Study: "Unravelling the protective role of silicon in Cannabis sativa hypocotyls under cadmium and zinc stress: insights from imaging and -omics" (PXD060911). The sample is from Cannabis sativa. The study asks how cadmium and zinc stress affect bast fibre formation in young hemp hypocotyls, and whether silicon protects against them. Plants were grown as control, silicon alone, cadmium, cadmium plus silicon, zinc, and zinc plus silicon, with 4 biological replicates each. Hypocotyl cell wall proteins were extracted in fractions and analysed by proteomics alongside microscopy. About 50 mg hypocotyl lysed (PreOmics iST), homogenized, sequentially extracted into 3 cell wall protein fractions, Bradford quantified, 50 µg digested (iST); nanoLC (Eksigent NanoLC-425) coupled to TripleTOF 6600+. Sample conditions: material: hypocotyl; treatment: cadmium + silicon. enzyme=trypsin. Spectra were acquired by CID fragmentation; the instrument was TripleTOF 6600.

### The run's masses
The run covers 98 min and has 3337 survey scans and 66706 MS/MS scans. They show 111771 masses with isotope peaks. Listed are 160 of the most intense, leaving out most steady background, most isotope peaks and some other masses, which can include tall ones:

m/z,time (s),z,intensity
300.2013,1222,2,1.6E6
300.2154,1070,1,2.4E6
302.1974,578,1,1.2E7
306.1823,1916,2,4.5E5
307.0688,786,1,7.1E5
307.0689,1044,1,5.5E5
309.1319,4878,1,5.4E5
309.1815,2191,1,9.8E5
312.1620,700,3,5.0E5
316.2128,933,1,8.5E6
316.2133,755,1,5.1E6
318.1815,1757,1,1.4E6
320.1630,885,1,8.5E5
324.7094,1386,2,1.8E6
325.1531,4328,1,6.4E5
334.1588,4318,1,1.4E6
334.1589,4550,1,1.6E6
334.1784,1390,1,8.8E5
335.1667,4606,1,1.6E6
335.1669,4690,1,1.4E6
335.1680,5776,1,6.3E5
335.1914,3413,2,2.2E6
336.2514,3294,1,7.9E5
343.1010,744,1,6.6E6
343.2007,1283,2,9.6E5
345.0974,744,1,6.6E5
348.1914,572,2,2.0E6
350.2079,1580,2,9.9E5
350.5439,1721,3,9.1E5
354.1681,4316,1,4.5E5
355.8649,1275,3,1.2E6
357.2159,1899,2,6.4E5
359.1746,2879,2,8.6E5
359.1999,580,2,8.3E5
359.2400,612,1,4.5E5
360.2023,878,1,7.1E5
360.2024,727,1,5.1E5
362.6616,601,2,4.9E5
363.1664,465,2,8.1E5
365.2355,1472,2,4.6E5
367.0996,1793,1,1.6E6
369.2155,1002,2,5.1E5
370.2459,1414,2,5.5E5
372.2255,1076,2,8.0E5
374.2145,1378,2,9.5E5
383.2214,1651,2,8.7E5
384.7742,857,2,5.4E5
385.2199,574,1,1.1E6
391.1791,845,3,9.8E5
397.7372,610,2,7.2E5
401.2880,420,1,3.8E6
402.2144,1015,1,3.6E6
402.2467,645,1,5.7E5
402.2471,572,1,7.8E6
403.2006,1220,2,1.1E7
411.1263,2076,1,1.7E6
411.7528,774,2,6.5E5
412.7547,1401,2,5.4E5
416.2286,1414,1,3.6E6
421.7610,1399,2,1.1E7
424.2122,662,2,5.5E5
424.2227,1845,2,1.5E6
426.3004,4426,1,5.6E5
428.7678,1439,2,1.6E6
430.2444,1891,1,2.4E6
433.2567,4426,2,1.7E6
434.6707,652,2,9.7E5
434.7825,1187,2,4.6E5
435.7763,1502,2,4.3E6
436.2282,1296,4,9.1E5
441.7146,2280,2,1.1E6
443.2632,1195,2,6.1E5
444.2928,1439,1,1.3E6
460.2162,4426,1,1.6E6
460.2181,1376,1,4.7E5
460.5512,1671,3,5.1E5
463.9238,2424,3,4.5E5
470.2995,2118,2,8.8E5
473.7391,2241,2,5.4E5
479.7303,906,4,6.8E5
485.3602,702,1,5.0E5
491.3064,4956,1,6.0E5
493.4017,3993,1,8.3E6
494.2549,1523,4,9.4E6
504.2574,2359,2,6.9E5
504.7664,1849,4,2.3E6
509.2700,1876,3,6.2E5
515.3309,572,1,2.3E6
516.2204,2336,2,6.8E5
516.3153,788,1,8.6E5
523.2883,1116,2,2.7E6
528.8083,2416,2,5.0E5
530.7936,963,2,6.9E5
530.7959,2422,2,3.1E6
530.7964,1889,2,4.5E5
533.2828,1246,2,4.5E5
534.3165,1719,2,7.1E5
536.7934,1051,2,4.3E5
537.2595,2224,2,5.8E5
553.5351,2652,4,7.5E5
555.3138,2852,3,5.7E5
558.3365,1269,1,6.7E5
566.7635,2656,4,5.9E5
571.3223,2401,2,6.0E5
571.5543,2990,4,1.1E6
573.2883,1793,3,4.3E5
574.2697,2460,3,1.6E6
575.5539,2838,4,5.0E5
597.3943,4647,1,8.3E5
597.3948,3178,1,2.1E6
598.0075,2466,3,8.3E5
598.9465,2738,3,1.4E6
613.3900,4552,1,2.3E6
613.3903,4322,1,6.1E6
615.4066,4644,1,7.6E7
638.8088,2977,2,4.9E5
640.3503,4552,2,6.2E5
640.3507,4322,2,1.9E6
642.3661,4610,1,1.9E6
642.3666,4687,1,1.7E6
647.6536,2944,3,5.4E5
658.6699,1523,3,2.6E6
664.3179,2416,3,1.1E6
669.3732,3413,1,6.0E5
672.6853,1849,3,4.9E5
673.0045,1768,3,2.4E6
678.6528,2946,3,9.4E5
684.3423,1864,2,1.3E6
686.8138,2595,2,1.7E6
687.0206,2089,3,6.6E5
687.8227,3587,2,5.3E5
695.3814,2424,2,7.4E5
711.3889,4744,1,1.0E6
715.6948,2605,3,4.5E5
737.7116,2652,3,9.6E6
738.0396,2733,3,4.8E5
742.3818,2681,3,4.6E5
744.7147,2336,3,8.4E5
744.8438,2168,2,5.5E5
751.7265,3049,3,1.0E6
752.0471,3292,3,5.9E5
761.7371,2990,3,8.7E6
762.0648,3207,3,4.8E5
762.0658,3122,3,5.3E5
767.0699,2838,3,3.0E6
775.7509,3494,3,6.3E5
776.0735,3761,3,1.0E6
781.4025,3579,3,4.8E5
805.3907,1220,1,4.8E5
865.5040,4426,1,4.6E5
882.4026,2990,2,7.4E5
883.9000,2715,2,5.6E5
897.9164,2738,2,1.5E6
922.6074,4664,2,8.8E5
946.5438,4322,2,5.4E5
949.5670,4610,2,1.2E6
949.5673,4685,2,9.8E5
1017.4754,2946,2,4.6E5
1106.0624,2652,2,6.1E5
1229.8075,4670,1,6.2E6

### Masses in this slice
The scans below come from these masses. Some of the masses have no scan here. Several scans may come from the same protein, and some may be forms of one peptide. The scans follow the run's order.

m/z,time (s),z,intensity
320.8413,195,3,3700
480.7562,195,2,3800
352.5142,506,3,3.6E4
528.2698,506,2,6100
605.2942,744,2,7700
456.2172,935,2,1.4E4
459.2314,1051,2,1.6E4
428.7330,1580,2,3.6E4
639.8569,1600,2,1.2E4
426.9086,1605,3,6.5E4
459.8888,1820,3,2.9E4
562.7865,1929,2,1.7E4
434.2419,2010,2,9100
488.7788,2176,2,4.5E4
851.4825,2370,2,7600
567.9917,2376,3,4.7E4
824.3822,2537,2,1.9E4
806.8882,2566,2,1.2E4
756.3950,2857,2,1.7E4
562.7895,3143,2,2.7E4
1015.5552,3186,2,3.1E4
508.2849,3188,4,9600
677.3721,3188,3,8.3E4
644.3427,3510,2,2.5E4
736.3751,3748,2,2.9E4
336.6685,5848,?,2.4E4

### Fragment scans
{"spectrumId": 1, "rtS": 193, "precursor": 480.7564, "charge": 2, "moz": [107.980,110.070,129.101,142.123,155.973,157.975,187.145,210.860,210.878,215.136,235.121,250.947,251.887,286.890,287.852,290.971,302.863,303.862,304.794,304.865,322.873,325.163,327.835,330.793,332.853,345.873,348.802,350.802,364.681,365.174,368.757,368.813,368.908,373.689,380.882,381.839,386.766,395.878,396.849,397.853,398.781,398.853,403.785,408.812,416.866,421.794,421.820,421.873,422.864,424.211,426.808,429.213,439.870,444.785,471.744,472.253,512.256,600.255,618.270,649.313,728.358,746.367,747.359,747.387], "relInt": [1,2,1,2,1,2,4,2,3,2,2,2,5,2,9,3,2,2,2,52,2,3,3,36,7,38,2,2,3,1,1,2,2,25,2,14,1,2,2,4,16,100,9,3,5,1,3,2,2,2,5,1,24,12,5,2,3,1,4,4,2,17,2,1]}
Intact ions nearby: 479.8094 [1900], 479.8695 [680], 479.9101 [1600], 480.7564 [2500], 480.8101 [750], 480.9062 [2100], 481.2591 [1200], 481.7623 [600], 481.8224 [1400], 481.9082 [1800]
Suggested sequence: LTPHNNHK (confidence 0.90)
Protein: Carboxypeptidase (F8388_025973, A0A7J6EEA4)
Fragment assignments:
373.689: y6++
746.367: y6
471.744: precursor-H2O++
187.145: a2
649.313: y5
512.256: y4
325.163: y5++
215.136: b2
424.211: y7++
110.070: H immonium
129.101: y1-H2O
365.174: y6-NH3++

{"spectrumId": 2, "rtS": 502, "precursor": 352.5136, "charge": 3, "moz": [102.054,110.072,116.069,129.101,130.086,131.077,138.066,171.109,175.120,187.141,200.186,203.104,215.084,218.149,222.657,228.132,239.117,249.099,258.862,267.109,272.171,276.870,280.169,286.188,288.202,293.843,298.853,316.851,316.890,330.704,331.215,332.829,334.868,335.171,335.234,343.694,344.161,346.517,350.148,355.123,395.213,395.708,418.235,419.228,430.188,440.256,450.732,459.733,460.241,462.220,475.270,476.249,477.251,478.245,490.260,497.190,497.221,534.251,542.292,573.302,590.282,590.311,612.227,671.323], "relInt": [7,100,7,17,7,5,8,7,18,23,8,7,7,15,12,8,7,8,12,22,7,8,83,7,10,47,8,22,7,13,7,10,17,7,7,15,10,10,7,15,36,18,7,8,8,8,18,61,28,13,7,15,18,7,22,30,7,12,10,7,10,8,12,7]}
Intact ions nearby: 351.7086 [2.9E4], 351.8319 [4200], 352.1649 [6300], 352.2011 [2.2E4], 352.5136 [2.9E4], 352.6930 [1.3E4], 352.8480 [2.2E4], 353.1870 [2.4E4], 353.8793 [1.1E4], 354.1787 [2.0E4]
Suggested sequence: HETEDRLR (confidence 0.99)
Protein: alpha-D-xyloside xylohydrolase (F8388_015154, A0A7J6HJH0)
Fragment assignments:
110.072: H immonium
280.169: y4++
459.733: y7++
395.213: y6++
497.190: b4
267.109: b2
175.120: y1
450.732: y7-H2O++
222.657: y3++
612.227: b5
288.202: y2
249.099: b4++
102.054: E immonium
239.117: a2
350.148: b3-H2O

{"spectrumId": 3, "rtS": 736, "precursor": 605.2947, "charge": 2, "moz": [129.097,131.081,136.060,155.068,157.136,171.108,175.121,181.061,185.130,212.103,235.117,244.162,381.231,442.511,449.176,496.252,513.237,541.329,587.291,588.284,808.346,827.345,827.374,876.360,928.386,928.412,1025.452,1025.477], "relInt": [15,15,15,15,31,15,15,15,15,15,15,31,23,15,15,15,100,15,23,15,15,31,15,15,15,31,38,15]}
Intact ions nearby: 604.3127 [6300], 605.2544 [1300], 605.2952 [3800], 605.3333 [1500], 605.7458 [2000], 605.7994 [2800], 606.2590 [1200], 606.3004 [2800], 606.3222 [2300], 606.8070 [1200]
Suggested sequence: ALPTESDDHPK (confidence 0.99)
Protein: SCP domain-containing protein (A0A803QES2)
Fragment assignments:
513.237: y9++
1025.452: y9
157.136: a2
244.162: y2
827.345: y7
928.412: y8
381.231: y3
185.130: b2
496.252: y4

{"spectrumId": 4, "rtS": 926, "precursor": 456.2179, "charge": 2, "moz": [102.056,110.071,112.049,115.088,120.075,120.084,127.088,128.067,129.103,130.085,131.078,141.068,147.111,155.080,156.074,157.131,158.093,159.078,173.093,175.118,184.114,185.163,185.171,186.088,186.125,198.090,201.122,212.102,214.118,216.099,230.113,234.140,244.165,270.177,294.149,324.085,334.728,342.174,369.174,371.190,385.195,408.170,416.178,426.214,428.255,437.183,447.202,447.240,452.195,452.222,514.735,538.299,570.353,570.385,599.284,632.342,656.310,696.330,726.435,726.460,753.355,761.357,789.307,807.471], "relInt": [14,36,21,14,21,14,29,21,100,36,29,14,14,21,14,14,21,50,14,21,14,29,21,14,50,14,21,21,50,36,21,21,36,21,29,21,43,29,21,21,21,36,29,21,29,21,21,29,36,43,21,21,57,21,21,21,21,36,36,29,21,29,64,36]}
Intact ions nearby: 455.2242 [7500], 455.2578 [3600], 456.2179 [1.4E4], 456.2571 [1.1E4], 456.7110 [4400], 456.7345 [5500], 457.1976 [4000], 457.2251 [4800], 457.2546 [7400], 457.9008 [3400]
Suggested sequence: TGGPFGTM[Oxidation]K (confidence 0.99)
Protein: L-ascorbate peroxidase (F8388_009605, A0A7J6E8L1)
Fragment assignments:
129.103: y1-H2O
159.078: b2
452.222: y4
130.085: y1-NH3
216.099: b3
696.330: y6
294.149: y2
599.284: y5
632.342: y6-CH4SO
753.355: y7
141.068: b2-H2O
147.111: y1
198.090: b3-H2O

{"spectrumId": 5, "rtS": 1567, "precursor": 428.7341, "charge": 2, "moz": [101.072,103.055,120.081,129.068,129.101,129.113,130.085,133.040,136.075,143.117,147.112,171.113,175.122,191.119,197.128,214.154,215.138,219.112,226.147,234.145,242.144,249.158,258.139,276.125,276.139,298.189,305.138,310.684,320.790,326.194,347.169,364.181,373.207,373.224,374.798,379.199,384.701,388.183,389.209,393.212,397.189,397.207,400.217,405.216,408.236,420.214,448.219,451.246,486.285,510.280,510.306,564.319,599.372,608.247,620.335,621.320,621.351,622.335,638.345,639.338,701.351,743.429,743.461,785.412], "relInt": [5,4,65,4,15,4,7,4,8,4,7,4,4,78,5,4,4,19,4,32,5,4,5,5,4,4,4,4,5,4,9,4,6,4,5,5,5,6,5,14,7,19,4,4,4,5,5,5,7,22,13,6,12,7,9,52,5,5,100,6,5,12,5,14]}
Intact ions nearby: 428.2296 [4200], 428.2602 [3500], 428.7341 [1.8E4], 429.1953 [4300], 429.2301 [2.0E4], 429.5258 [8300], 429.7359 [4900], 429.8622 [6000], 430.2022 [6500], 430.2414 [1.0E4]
Suggested sequence: AFQLYSK (confidence 0.98)
Protein: Uncharacterized protein (G4B88_029125, A0A7J6F0M5)
Fragment assignments:
638.345: y5
191.119: a2
120.081: F immonium
621.320: y5-NH3
234.145: y2
219.112: b2
397.207: y3
129.101: y1-H2O
393.212: y6++
785.412: y6
347.169: b3
620.335: y5-H2O
136.075: Y immonium
130.085: y1-NH3
147.112: y1
379.199: y3-H2O
384.701: y6-NH3++
420.214: precursor-NH3++

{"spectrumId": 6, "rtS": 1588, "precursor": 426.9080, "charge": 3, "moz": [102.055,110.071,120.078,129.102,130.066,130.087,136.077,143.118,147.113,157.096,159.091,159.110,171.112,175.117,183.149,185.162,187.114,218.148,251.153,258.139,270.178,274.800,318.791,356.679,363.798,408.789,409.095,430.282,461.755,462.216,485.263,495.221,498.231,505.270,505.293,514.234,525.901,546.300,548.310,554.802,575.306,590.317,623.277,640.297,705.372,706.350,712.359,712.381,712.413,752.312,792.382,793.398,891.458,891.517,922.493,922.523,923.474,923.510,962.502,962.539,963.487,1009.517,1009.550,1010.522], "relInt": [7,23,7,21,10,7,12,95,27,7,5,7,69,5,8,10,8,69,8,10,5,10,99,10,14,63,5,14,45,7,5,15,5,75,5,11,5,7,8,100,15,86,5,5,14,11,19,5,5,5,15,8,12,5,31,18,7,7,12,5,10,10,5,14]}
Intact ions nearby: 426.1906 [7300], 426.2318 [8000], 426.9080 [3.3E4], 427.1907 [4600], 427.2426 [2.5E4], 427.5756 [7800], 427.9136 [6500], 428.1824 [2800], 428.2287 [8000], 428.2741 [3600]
Suggested sequence: VAVSPLHLEDAK (confidence 0.99)
Protein: Ferredoxin--NADP reductase, chloroplastic (LOC115697214, A0A803QE62)
Fragment assignments:
554.802: y10++
143.118: a2
590.317: y11++
505.270: y9++
218.148: y2
171.112: b2
461.755: y8++
922.493: y8
147.113: y1
110.071: H immonium
129.102: y1-H2O
712.359: y6
575.306: y5
356.679: y6++
1009.517: y9
102.055: E immonium
130.087: y1-NH3
462.216: y4
546.300: y10-NH3++
270.178: b3

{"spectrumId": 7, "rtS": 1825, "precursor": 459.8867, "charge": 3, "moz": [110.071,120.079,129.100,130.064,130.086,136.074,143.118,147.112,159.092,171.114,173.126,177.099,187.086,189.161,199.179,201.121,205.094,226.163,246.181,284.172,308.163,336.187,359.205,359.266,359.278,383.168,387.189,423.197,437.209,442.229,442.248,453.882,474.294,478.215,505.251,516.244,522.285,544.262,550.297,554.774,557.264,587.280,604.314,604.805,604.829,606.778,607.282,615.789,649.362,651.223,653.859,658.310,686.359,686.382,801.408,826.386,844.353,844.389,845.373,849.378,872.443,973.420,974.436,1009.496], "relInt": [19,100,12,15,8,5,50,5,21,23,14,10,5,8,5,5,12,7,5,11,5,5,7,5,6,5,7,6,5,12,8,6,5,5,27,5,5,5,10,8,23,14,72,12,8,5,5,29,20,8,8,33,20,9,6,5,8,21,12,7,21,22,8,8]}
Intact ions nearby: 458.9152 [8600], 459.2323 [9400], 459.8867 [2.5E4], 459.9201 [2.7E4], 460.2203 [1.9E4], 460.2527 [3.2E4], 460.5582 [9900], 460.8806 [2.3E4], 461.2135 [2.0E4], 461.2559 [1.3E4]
Suggested sequence: FGSIEWTDGTHK (confidence 0.99)
Protein: Uncharacterized protein (G4B88_024883, A0A7J6G8Z5)
Fragment assignments:
120.079: F immonium
658.310: y6
615.789: y11++
557.264: y5
973.420: y8
844.389: y7
159.092: W immonium
110.071: H immonium
173.126: internal-SI-CO
587.280: y10++
129.100: y1-H2O
205.094: b2
284.172: y2
177.099: a2
130.086: y1-NH3
442.248: y4
453.882: precursor-H2O+++
147.112: y1
201.121: internal-SI
606.778: y11-H2O++
607.282: y11-NH3++
187.086: b2-H2O
478.215: y8-H2O++
516.244: b5-H2O
826.386: y7-H2O

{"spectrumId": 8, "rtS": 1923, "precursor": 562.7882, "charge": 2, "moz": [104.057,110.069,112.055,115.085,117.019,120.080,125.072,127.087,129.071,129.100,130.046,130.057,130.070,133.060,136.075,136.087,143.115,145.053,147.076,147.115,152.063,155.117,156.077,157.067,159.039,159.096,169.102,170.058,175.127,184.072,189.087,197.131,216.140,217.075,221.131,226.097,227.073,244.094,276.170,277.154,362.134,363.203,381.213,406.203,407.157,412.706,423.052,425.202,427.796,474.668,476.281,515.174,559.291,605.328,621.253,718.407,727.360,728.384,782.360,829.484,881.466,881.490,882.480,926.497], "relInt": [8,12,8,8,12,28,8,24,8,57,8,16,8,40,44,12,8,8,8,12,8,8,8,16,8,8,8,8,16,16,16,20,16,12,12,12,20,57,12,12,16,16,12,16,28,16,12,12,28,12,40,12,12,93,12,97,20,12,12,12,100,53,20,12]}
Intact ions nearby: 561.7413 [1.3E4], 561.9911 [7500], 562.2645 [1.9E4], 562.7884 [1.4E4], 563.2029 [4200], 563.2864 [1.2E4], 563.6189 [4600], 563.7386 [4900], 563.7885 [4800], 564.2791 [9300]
Suggested sequence: DQYLEISTR (confidence 0.99)
Protein: alpha-D-xyloside xylohydrolase (F8388_015154, A0A7J6HJH0)
Fragment assignments:
881.466: y7
718.407: y6
605.328: y5
244.094: b2
136.075: Y immonium
476.281: y4
407.157: b3
363.203: y3
276.170: y2

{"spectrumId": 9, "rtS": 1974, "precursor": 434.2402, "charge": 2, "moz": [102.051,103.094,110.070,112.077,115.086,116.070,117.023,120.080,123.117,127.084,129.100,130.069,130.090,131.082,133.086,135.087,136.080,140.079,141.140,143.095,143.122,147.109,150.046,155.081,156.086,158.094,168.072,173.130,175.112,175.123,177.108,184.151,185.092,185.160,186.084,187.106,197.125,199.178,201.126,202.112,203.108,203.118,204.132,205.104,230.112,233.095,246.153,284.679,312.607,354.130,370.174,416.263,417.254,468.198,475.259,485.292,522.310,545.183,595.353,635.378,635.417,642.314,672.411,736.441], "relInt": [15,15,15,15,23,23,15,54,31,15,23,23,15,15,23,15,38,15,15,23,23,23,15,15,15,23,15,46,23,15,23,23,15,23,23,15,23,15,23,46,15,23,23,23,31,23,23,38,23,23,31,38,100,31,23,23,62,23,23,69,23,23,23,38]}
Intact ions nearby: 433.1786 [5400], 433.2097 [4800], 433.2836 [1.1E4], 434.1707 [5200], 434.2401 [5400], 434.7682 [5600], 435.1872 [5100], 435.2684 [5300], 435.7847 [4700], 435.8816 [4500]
Suggested sequence: MTLYLAR (confidence 0.65)
Protein: Polygalacturonase (LOC115715766, A0A803PNY2), if the peptide is right
Fragment assignments:
635.378: y5
522.310: y4
736.441: y6
158.094: y1-NH3
205.104: a2
233.095: b2
246.153: y2

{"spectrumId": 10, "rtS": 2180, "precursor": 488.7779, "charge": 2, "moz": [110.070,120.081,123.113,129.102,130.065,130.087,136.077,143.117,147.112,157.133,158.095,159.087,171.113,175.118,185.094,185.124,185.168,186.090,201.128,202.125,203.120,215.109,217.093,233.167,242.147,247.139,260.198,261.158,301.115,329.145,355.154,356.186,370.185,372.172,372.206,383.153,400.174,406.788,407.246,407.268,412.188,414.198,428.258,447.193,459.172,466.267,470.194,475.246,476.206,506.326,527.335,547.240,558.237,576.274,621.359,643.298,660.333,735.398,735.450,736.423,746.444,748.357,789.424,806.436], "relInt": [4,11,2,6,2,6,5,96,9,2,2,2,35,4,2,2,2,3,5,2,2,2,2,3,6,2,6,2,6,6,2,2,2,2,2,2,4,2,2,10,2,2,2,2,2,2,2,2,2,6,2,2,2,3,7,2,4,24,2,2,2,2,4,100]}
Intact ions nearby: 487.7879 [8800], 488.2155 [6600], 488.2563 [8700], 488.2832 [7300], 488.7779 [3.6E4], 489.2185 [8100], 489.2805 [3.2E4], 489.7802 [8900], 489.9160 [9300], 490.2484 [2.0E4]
Suggested sequence: GLANDVFIK (confidence 0.99)
Protein: alpha-D-xyloside xylohydrolase (F8388_015154, A0A7J6HJH0)
Fragment assignments:
806.436: y7
143.117: a2
171.113: b2
735.398: y6
120.081: F immonium
407.268: y3
147.112: y1
621.359: y5
129.102: y1-H2O
301.115: internal-AND
329.145: internal-NDV
506.326: y4
130.087: y1-NH3
242.147: b3
260.198: y2
789.424: y7-NH3
261.158: internal-FI
356.186: b4
414.198: internal-LAND

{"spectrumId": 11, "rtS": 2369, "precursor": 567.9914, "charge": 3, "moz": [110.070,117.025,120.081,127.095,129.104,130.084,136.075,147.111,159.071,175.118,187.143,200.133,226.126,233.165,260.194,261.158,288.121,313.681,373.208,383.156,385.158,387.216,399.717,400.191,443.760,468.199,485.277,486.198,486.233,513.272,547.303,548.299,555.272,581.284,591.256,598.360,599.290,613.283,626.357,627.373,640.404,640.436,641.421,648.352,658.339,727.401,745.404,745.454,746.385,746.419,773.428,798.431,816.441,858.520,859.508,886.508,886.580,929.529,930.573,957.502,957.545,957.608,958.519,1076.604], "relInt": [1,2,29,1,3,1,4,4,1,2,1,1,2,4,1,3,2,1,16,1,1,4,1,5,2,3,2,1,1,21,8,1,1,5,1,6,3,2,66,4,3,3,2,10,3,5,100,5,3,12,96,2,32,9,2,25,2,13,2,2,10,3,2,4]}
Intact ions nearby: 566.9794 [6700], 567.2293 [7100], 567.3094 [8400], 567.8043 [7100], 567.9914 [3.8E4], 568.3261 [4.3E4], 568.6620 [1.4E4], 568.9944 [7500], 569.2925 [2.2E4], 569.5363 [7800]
Suggested sequence: RNEIIFIAPTGETIK (confidence 0.99)
Protein: MBD domain-containing protein (G4B88_020541, A0A7J6FWS8)
Fragment assignments:
745.404: y7
773.428: b6
626.357: b5
816.441: y8
120.081: F immonium
886.508: b7
513.272: b4
373.208: y7++
929.529: y9
648.352: y6
957.545: b8
547.303: y5
598.360: a5
400.191: b3
727.401: y7-H2O
387.216: b6++
147.111: y1
233.165: internal-IF-CO
1076.604: y10
261.158: internal-IF
485.277: a4
798.431: y8-H2O
443.760: b7++
130.084: y1-NH3
260.194: y2
313.681: b5++
399.717: y8-H2O++

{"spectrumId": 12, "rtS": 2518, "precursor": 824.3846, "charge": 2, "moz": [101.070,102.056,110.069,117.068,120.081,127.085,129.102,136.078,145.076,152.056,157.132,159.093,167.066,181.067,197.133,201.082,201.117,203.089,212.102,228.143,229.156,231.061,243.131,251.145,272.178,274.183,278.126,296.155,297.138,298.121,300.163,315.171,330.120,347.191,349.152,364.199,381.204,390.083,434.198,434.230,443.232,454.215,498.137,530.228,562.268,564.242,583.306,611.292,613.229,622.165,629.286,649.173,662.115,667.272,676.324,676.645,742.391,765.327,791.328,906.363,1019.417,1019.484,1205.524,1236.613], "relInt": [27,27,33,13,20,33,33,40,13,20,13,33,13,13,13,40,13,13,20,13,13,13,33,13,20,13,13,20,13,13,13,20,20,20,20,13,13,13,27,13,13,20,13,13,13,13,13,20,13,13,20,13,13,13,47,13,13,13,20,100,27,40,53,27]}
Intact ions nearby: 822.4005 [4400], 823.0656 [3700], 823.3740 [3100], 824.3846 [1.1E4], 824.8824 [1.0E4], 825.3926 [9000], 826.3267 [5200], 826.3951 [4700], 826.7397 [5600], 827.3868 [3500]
Suggested sequence: EALEWLDDNQSAEK (confidence 0.90)
Protein: Uncharacterized protein (LOC115717050, A0A803PP16)
Fragment assignments:
906.363: y8
1205.524: y10
676.324: y6
1019.484: y9
129.102: y1-H2O
159.093: W immonium
101.070: Q immonium
102.056: a1
296.155: b3-H2O
347.191: y3
611.292: b5-H2O
629.286: b5
434.230: y4
742.391: b6

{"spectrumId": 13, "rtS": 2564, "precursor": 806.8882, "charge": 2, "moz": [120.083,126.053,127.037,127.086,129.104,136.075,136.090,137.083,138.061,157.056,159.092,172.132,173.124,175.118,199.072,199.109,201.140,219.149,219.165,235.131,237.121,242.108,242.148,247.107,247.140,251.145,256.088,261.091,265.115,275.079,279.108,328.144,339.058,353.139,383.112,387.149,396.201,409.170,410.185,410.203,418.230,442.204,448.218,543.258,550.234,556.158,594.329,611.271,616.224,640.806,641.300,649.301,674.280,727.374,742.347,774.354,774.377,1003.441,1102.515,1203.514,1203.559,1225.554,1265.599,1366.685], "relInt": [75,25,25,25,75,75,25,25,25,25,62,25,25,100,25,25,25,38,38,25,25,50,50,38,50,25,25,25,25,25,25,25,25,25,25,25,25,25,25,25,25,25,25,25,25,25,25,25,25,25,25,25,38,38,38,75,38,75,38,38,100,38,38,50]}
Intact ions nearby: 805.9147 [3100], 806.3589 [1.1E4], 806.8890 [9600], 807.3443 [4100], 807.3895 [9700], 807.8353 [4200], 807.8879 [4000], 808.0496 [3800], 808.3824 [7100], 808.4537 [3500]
Suggested sequence: VFYTVDNPTENWK (confidence 0.85)
Protein: cytochrome-b5 reductase (A0A803Q7B2)
Fragment assignments:
1203.559: y10
120.083: F immonium
136.075: Y immonium
1003.441: y8
159.092: W immonium
247.140: b2
219.149: a2
774.377: y6
1102.515: y9
410.203: b3
543.258: y9-NH3++

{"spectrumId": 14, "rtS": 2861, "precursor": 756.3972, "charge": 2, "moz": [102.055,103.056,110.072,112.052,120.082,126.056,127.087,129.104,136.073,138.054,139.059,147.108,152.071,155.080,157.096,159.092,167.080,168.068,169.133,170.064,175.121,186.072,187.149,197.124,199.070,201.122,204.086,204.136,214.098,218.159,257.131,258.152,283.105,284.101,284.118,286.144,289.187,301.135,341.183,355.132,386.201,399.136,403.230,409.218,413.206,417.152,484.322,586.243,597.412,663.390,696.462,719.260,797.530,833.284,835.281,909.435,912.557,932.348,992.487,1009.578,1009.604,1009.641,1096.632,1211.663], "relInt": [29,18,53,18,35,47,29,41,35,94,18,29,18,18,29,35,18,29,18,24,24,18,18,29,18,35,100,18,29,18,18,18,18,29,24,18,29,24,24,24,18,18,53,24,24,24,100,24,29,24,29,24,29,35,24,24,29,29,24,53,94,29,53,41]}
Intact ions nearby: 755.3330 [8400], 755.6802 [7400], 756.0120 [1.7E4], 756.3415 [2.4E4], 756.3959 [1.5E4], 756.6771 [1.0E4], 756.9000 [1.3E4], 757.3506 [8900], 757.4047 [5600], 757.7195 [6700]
Suggested sequence: WNDSPDTVIPVIR (confidence 0.99)
Protein: Carboxypeptidase (F8388_025973, A0A7J6EEA4)
Fragment assignments:
484.322: y4
1009.604: y9
1096.632: y10
1211.663: y11
159.092: W immonium
284.101: b2-NH3
597.412: y5
797.530: y7
912.557: y8
175.121: y1
301.135: b2
413.206: internal-PDTV
399.136: b3-NH3

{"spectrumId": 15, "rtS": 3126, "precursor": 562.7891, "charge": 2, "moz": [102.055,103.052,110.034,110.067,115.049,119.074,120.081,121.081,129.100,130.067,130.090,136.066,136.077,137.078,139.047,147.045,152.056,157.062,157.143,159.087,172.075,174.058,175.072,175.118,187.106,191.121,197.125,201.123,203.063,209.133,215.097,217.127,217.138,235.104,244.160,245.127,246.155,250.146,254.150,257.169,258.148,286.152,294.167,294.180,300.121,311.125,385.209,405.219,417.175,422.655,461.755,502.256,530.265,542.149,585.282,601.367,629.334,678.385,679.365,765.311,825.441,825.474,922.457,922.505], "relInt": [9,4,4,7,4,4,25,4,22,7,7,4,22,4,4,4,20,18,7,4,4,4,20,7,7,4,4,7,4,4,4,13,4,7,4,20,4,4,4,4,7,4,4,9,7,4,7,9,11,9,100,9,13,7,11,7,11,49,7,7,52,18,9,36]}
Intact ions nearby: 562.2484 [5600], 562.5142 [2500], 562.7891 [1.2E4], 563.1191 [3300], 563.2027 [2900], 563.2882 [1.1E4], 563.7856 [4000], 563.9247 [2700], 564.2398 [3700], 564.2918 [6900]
Suggested sequence: SDPFGDLVFK (confidence 0.90)
Protein: alpha-D-xyloside xylohydrolase (F8388_015154, A0A7J6HJH0)
Fragment assignments:
461.755: y8++
825.441: y7
678.385: y6
922.505: y8
120.081: F immonium
175.072: a2
245.127: internal-PF
530.265: internal-PFGDL
417.175: internal-DPFG
294.180: y2
300.121: b3
385.209: internal-GDLV
203.063: b2

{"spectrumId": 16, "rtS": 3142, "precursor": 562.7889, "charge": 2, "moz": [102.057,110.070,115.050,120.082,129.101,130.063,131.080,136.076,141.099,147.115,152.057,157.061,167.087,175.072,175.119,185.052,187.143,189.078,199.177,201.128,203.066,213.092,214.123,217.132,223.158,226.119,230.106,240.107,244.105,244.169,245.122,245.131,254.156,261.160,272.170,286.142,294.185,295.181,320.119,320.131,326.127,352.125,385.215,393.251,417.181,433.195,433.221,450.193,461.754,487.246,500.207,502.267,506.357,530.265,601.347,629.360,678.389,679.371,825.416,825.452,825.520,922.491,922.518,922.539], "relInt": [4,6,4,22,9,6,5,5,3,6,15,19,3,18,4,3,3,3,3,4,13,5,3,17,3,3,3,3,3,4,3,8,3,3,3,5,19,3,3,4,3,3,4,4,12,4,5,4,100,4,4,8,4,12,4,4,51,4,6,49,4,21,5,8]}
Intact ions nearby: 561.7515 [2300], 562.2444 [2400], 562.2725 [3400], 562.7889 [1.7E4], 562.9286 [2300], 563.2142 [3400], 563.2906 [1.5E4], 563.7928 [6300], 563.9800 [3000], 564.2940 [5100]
The same precursor as scan 15 and at about the same time. Shared peaks include that scan's b2, y2, y6, y7, y8 and y8++.
Suggested sequence: SDPFGDLVFK (confidence 0.99)
Protein: alpha-D-xyloside xylohydrolase (F8388_015154, A0A7J6HJH0)
Fragment assignments:
461.754: y8++
678.389: y6
825.452: y7
120.082: F immonium
922.491: y8
294.185: y2
175.072: a2
217.132: internal-PF-CO
203.066: b2
417.181: internal-DPFG
530.265: internal-PFGDL
129.101: y1-H2O
245.131: internal-PF
147.115: y1
286.142: internal-GDL
393.251: y3

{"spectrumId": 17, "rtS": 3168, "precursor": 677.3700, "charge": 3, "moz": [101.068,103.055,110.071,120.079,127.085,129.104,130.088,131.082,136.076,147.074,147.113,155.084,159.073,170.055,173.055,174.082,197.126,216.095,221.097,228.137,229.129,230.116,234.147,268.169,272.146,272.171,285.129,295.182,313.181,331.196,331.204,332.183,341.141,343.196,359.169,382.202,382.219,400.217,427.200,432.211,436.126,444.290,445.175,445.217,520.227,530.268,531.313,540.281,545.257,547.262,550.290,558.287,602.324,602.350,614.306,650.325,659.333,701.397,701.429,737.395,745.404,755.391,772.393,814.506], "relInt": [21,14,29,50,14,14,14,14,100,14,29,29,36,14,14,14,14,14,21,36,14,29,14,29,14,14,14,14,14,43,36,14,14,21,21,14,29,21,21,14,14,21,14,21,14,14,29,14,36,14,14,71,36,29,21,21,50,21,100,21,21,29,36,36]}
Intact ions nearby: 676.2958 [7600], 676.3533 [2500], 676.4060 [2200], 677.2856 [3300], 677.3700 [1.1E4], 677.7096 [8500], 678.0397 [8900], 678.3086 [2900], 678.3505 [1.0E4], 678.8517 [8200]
Suggested sequence: SAASQIPGINYNLVASLPSK (confidence 0.99)
Protein: Multifunctional fusion protein (G4B88_025924, A0A7J6HFY0)
Fragment assignments:
136.076: Y immonium
701.429: y7
558.287: b6
331.196: y3
814.506: y8
147.113: y1
230.116: b3
531.313: y5
602.350: y6
400.217: internal-ASQI
427.200: b5-H2O
444.290: y4
129.104: y1-H2O
130.088: y1-NH3
131.082: a2
234.147: y2
313.181: y3-H2O
540.281: b6-H2O

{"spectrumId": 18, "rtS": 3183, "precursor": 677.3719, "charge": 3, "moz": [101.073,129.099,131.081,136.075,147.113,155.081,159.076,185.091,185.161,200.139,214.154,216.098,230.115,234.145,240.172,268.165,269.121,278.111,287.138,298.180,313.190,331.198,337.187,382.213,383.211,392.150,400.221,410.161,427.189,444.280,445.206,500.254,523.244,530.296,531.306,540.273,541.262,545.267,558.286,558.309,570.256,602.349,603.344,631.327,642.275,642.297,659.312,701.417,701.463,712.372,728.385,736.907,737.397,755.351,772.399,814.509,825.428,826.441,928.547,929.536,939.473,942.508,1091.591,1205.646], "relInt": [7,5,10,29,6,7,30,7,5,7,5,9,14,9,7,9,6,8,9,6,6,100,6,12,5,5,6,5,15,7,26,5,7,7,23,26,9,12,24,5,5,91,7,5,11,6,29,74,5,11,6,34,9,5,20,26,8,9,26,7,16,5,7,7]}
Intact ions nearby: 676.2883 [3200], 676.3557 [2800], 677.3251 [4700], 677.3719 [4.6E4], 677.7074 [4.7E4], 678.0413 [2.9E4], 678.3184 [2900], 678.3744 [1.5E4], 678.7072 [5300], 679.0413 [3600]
Same precursor as scan 17 and at about the same time. Shared peaks include that scan's y1, y2, y3, y4, y5, y6, y7 and y8.
Suggested sequence: SAASQIPGINYNLVASLPSK (confidence 0.99)
Protein: Multifunctional fusion protein (G4B88_025924, A0A7J6HFY0)
Fragment assignments:
331.198: y3
602.349: y6
701.417: y7
736.907: y14++
159.076: b2
136.075: Y immonium
659.312: internal-PGINYN
445.206: b5
928.547: y9
540.273: b6-H2O
814.509: y8
558.286: b6
531.306: y5
939.473: b10
427.189: b5-H2O
230.115: b3
545.267: internal-PGINY
712.372: b8
131.081: a2
216.098: internal-SQ
234.145: y2
268.165: internal-IPG
541.262: b6-NH3
278.111: internal-NY
155.081: internal-PG
185.091: internal-PS
444.280: y4
530.296: a6
1091.591: y10
1205.646: y11
147.113: y1
313.190: y3-H2O
400.221: internal-ASQI
728.385: y14-NH3++

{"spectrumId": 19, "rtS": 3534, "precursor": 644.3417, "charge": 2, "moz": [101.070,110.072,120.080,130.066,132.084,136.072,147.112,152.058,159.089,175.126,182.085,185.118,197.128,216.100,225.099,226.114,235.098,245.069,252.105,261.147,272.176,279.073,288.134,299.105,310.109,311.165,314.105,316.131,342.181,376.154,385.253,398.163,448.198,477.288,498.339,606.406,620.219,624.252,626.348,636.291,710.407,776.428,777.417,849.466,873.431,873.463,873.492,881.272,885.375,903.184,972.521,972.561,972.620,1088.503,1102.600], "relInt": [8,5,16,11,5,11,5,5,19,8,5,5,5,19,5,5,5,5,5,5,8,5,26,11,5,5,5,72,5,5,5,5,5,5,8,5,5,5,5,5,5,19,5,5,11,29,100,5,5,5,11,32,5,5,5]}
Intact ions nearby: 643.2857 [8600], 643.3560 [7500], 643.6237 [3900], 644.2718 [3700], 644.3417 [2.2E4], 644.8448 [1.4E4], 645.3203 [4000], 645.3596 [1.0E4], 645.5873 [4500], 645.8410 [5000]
Suggested sequence: WEVPYDLLPR (confidence 0.99)
Protein: alpha-D-xyloside xylohydrolase (F8388_015154, A0A7J6HJH0)
Fragment assignments:
873.492: y7
316.131: b2
972.561: y8
288.134: a2
159.089: W immonium
776.428: y6
272.176: y2
498.339: y4
197.128: internal-VP
376.154: internal-PYD
385.253: y3

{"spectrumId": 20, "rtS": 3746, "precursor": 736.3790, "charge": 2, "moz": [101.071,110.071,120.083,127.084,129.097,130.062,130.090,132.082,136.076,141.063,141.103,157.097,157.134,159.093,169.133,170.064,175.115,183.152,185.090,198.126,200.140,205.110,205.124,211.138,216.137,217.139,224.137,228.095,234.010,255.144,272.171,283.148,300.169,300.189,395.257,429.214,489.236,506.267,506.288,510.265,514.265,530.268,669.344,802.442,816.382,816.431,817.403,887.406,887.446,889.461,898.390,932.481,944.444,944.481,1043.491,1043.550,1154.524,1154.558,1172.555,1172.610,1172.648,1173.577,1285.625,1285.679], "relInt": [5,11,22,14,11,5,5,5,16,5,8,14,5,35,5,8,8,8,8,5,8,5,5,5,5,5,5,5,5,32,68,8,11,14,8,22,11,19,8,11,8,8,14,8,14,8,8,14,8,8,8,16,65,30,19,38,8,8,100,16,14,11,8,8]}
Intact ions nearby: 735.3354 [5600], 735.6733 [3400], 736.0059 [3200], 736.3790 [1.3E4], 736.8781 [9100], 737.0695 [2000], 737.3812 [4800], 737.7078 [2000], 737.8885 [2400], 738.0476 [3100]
Suggested sequence: WIEVGAFYPFSR (confidence 0.99)
Protein: alpha-D-xyloside xylohydrolase (F8388_015154, A0A7J6HJH0)
Fragment assignments:
1172.555: y10
272.171: a2
944.444: y8
1043.550: y9
159.093: W immonium
120.083: F immonium
429.214: b3
506.267: y4
136.076: Y immonium
157.097: internal-VG
669.344: y5
300.169: b2
489.236: y4-NH3
510.265: b4-H2O
887.446: y7
1154.558: y10-H2O
1285.679: y11

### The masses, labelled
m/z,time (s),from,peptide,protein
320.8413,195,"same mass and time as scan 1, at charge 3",LTPHNNHK,Carboxypeptidase (A0A7J6EEA4)
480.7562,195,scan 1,LTPHNNHK,Carboxypeptidase (A0A7J6EEA4)
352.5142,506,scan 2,HETEDRLR,alpha-D-xyloside xylohydrolase (A0A7J6HJH0)
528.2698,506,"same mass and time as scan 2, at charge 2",HETEDRLR,alpha-D-xyloside xylohydrolase (A0A7J6HJH0)
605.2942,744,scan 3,ALPTESDDHPK,SCP domain-containing protein (A0A803QES2)
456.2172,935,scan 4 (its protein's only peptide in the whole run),TGGPFGTM[Oxidation]K,L-ascorbate peroxidase (A0A7J6E8L1) (rests on one peptide)
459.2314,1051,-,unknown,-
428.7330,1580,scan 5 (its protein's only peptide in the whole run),AFQLYSK,Uncharacterized protein (A0A7J6F0M5) (rests on one peptide)
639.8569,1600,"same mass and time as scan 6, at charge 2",VAVSPLHLEDAK,"Ferredoxin--NADP reductase, chloroplastic (A0A803QE62)"
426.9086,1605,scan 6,VAVSPLHLEDAK,"Ferredoxin--NADP reductase, chloroplastic (A0A803QE62)"
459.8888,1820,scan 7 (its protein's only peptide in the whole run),FGSIEWTDGTHK,Uncharacterized protein (A0A7J6G8Z5) (rests on one peptide)
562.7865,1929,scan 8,DQYLEISTR,alpha-D-xyloside xylohydrolase (A0A7J6HJH0)
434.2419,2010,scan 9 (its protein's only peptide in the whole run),MTLYLAR (uncertain),"Polygalacturonase (A0A803PNY2), if the peptide is right (rests on one peptide)"
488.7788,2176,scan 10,GLANDVFIK,alpha-D-xyloside xylohydrolase (A0A7J6HJH0)
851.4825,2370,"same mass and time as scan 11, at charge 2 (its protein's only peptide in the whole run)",RNEIIFIAPTGETIK,MBD domain-containing protein (A0A7J6FWS8) (rests on one peptide)
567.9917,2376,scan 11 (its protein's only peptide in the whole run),RNEIIFIAPTGETIK,MBD domain-containing protein (A0A7J6FWS8) (rests on one peptide)
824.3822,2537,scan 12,EALEWLDDNQSAEK,Uncharacterized protein (A0A803PP16)
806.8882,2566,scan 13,VFYTVDNPTENWK,cytochrome-b5 reductase (A0A803Q7B2)
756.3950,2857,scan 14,WNDSPDTVIPVIR,Carboxypeptidase (A0A7J6EEA4)
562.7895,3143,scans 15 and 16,SDPFGDLVFK,alpha-D-xyloside xylohydrolase (A0A7J6HJH0)
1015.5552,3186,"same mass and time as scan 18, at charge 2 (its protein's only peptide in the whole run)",SAASQIPGINYNLVASLPSK,Multifunctional fusion protein (A0A7J6HFY0) (rests on one peptide)
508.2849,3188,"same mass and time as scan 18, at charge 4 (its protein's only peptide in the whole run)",SAASQIPGINYNLVASLPSK,Multifunctional fusion protein (A0A7J6HFY0) (rests on one peptide)
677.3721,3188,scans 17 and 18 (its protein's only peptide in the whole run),SAASQIPGINYNLVASLPSK,Multifunctional fusion protein (A0A7J6HFY0) (rests on one peptide)
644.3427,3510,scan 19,WEVPYDLLPR,alpha-D-xyloside xylohydrolase (A0A7J6HJH0)
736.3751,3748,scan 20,WIEVGAFYPFSR,alpha-D-xyloside xylohydrolase (A0A7J6HJH0)
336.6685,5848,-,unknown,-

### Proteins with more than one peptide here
- Scans 1 and 14: 2 peptides of Carboxypeptidase (F8388_025973, A0A7J6EEA4). These scans cover residues 65-72 and 374-386 of its 493 residues.
- Scans 2, 8, 10, 15, 16, 19 and 20: 6 peptides of alpha-D-xyloside xylohydrolase (F8388_015154, A0A7J6HJH0). These scans cover residues 85-92, 103-112, 170-188, 402-410 and 625-636 of its 939 residues.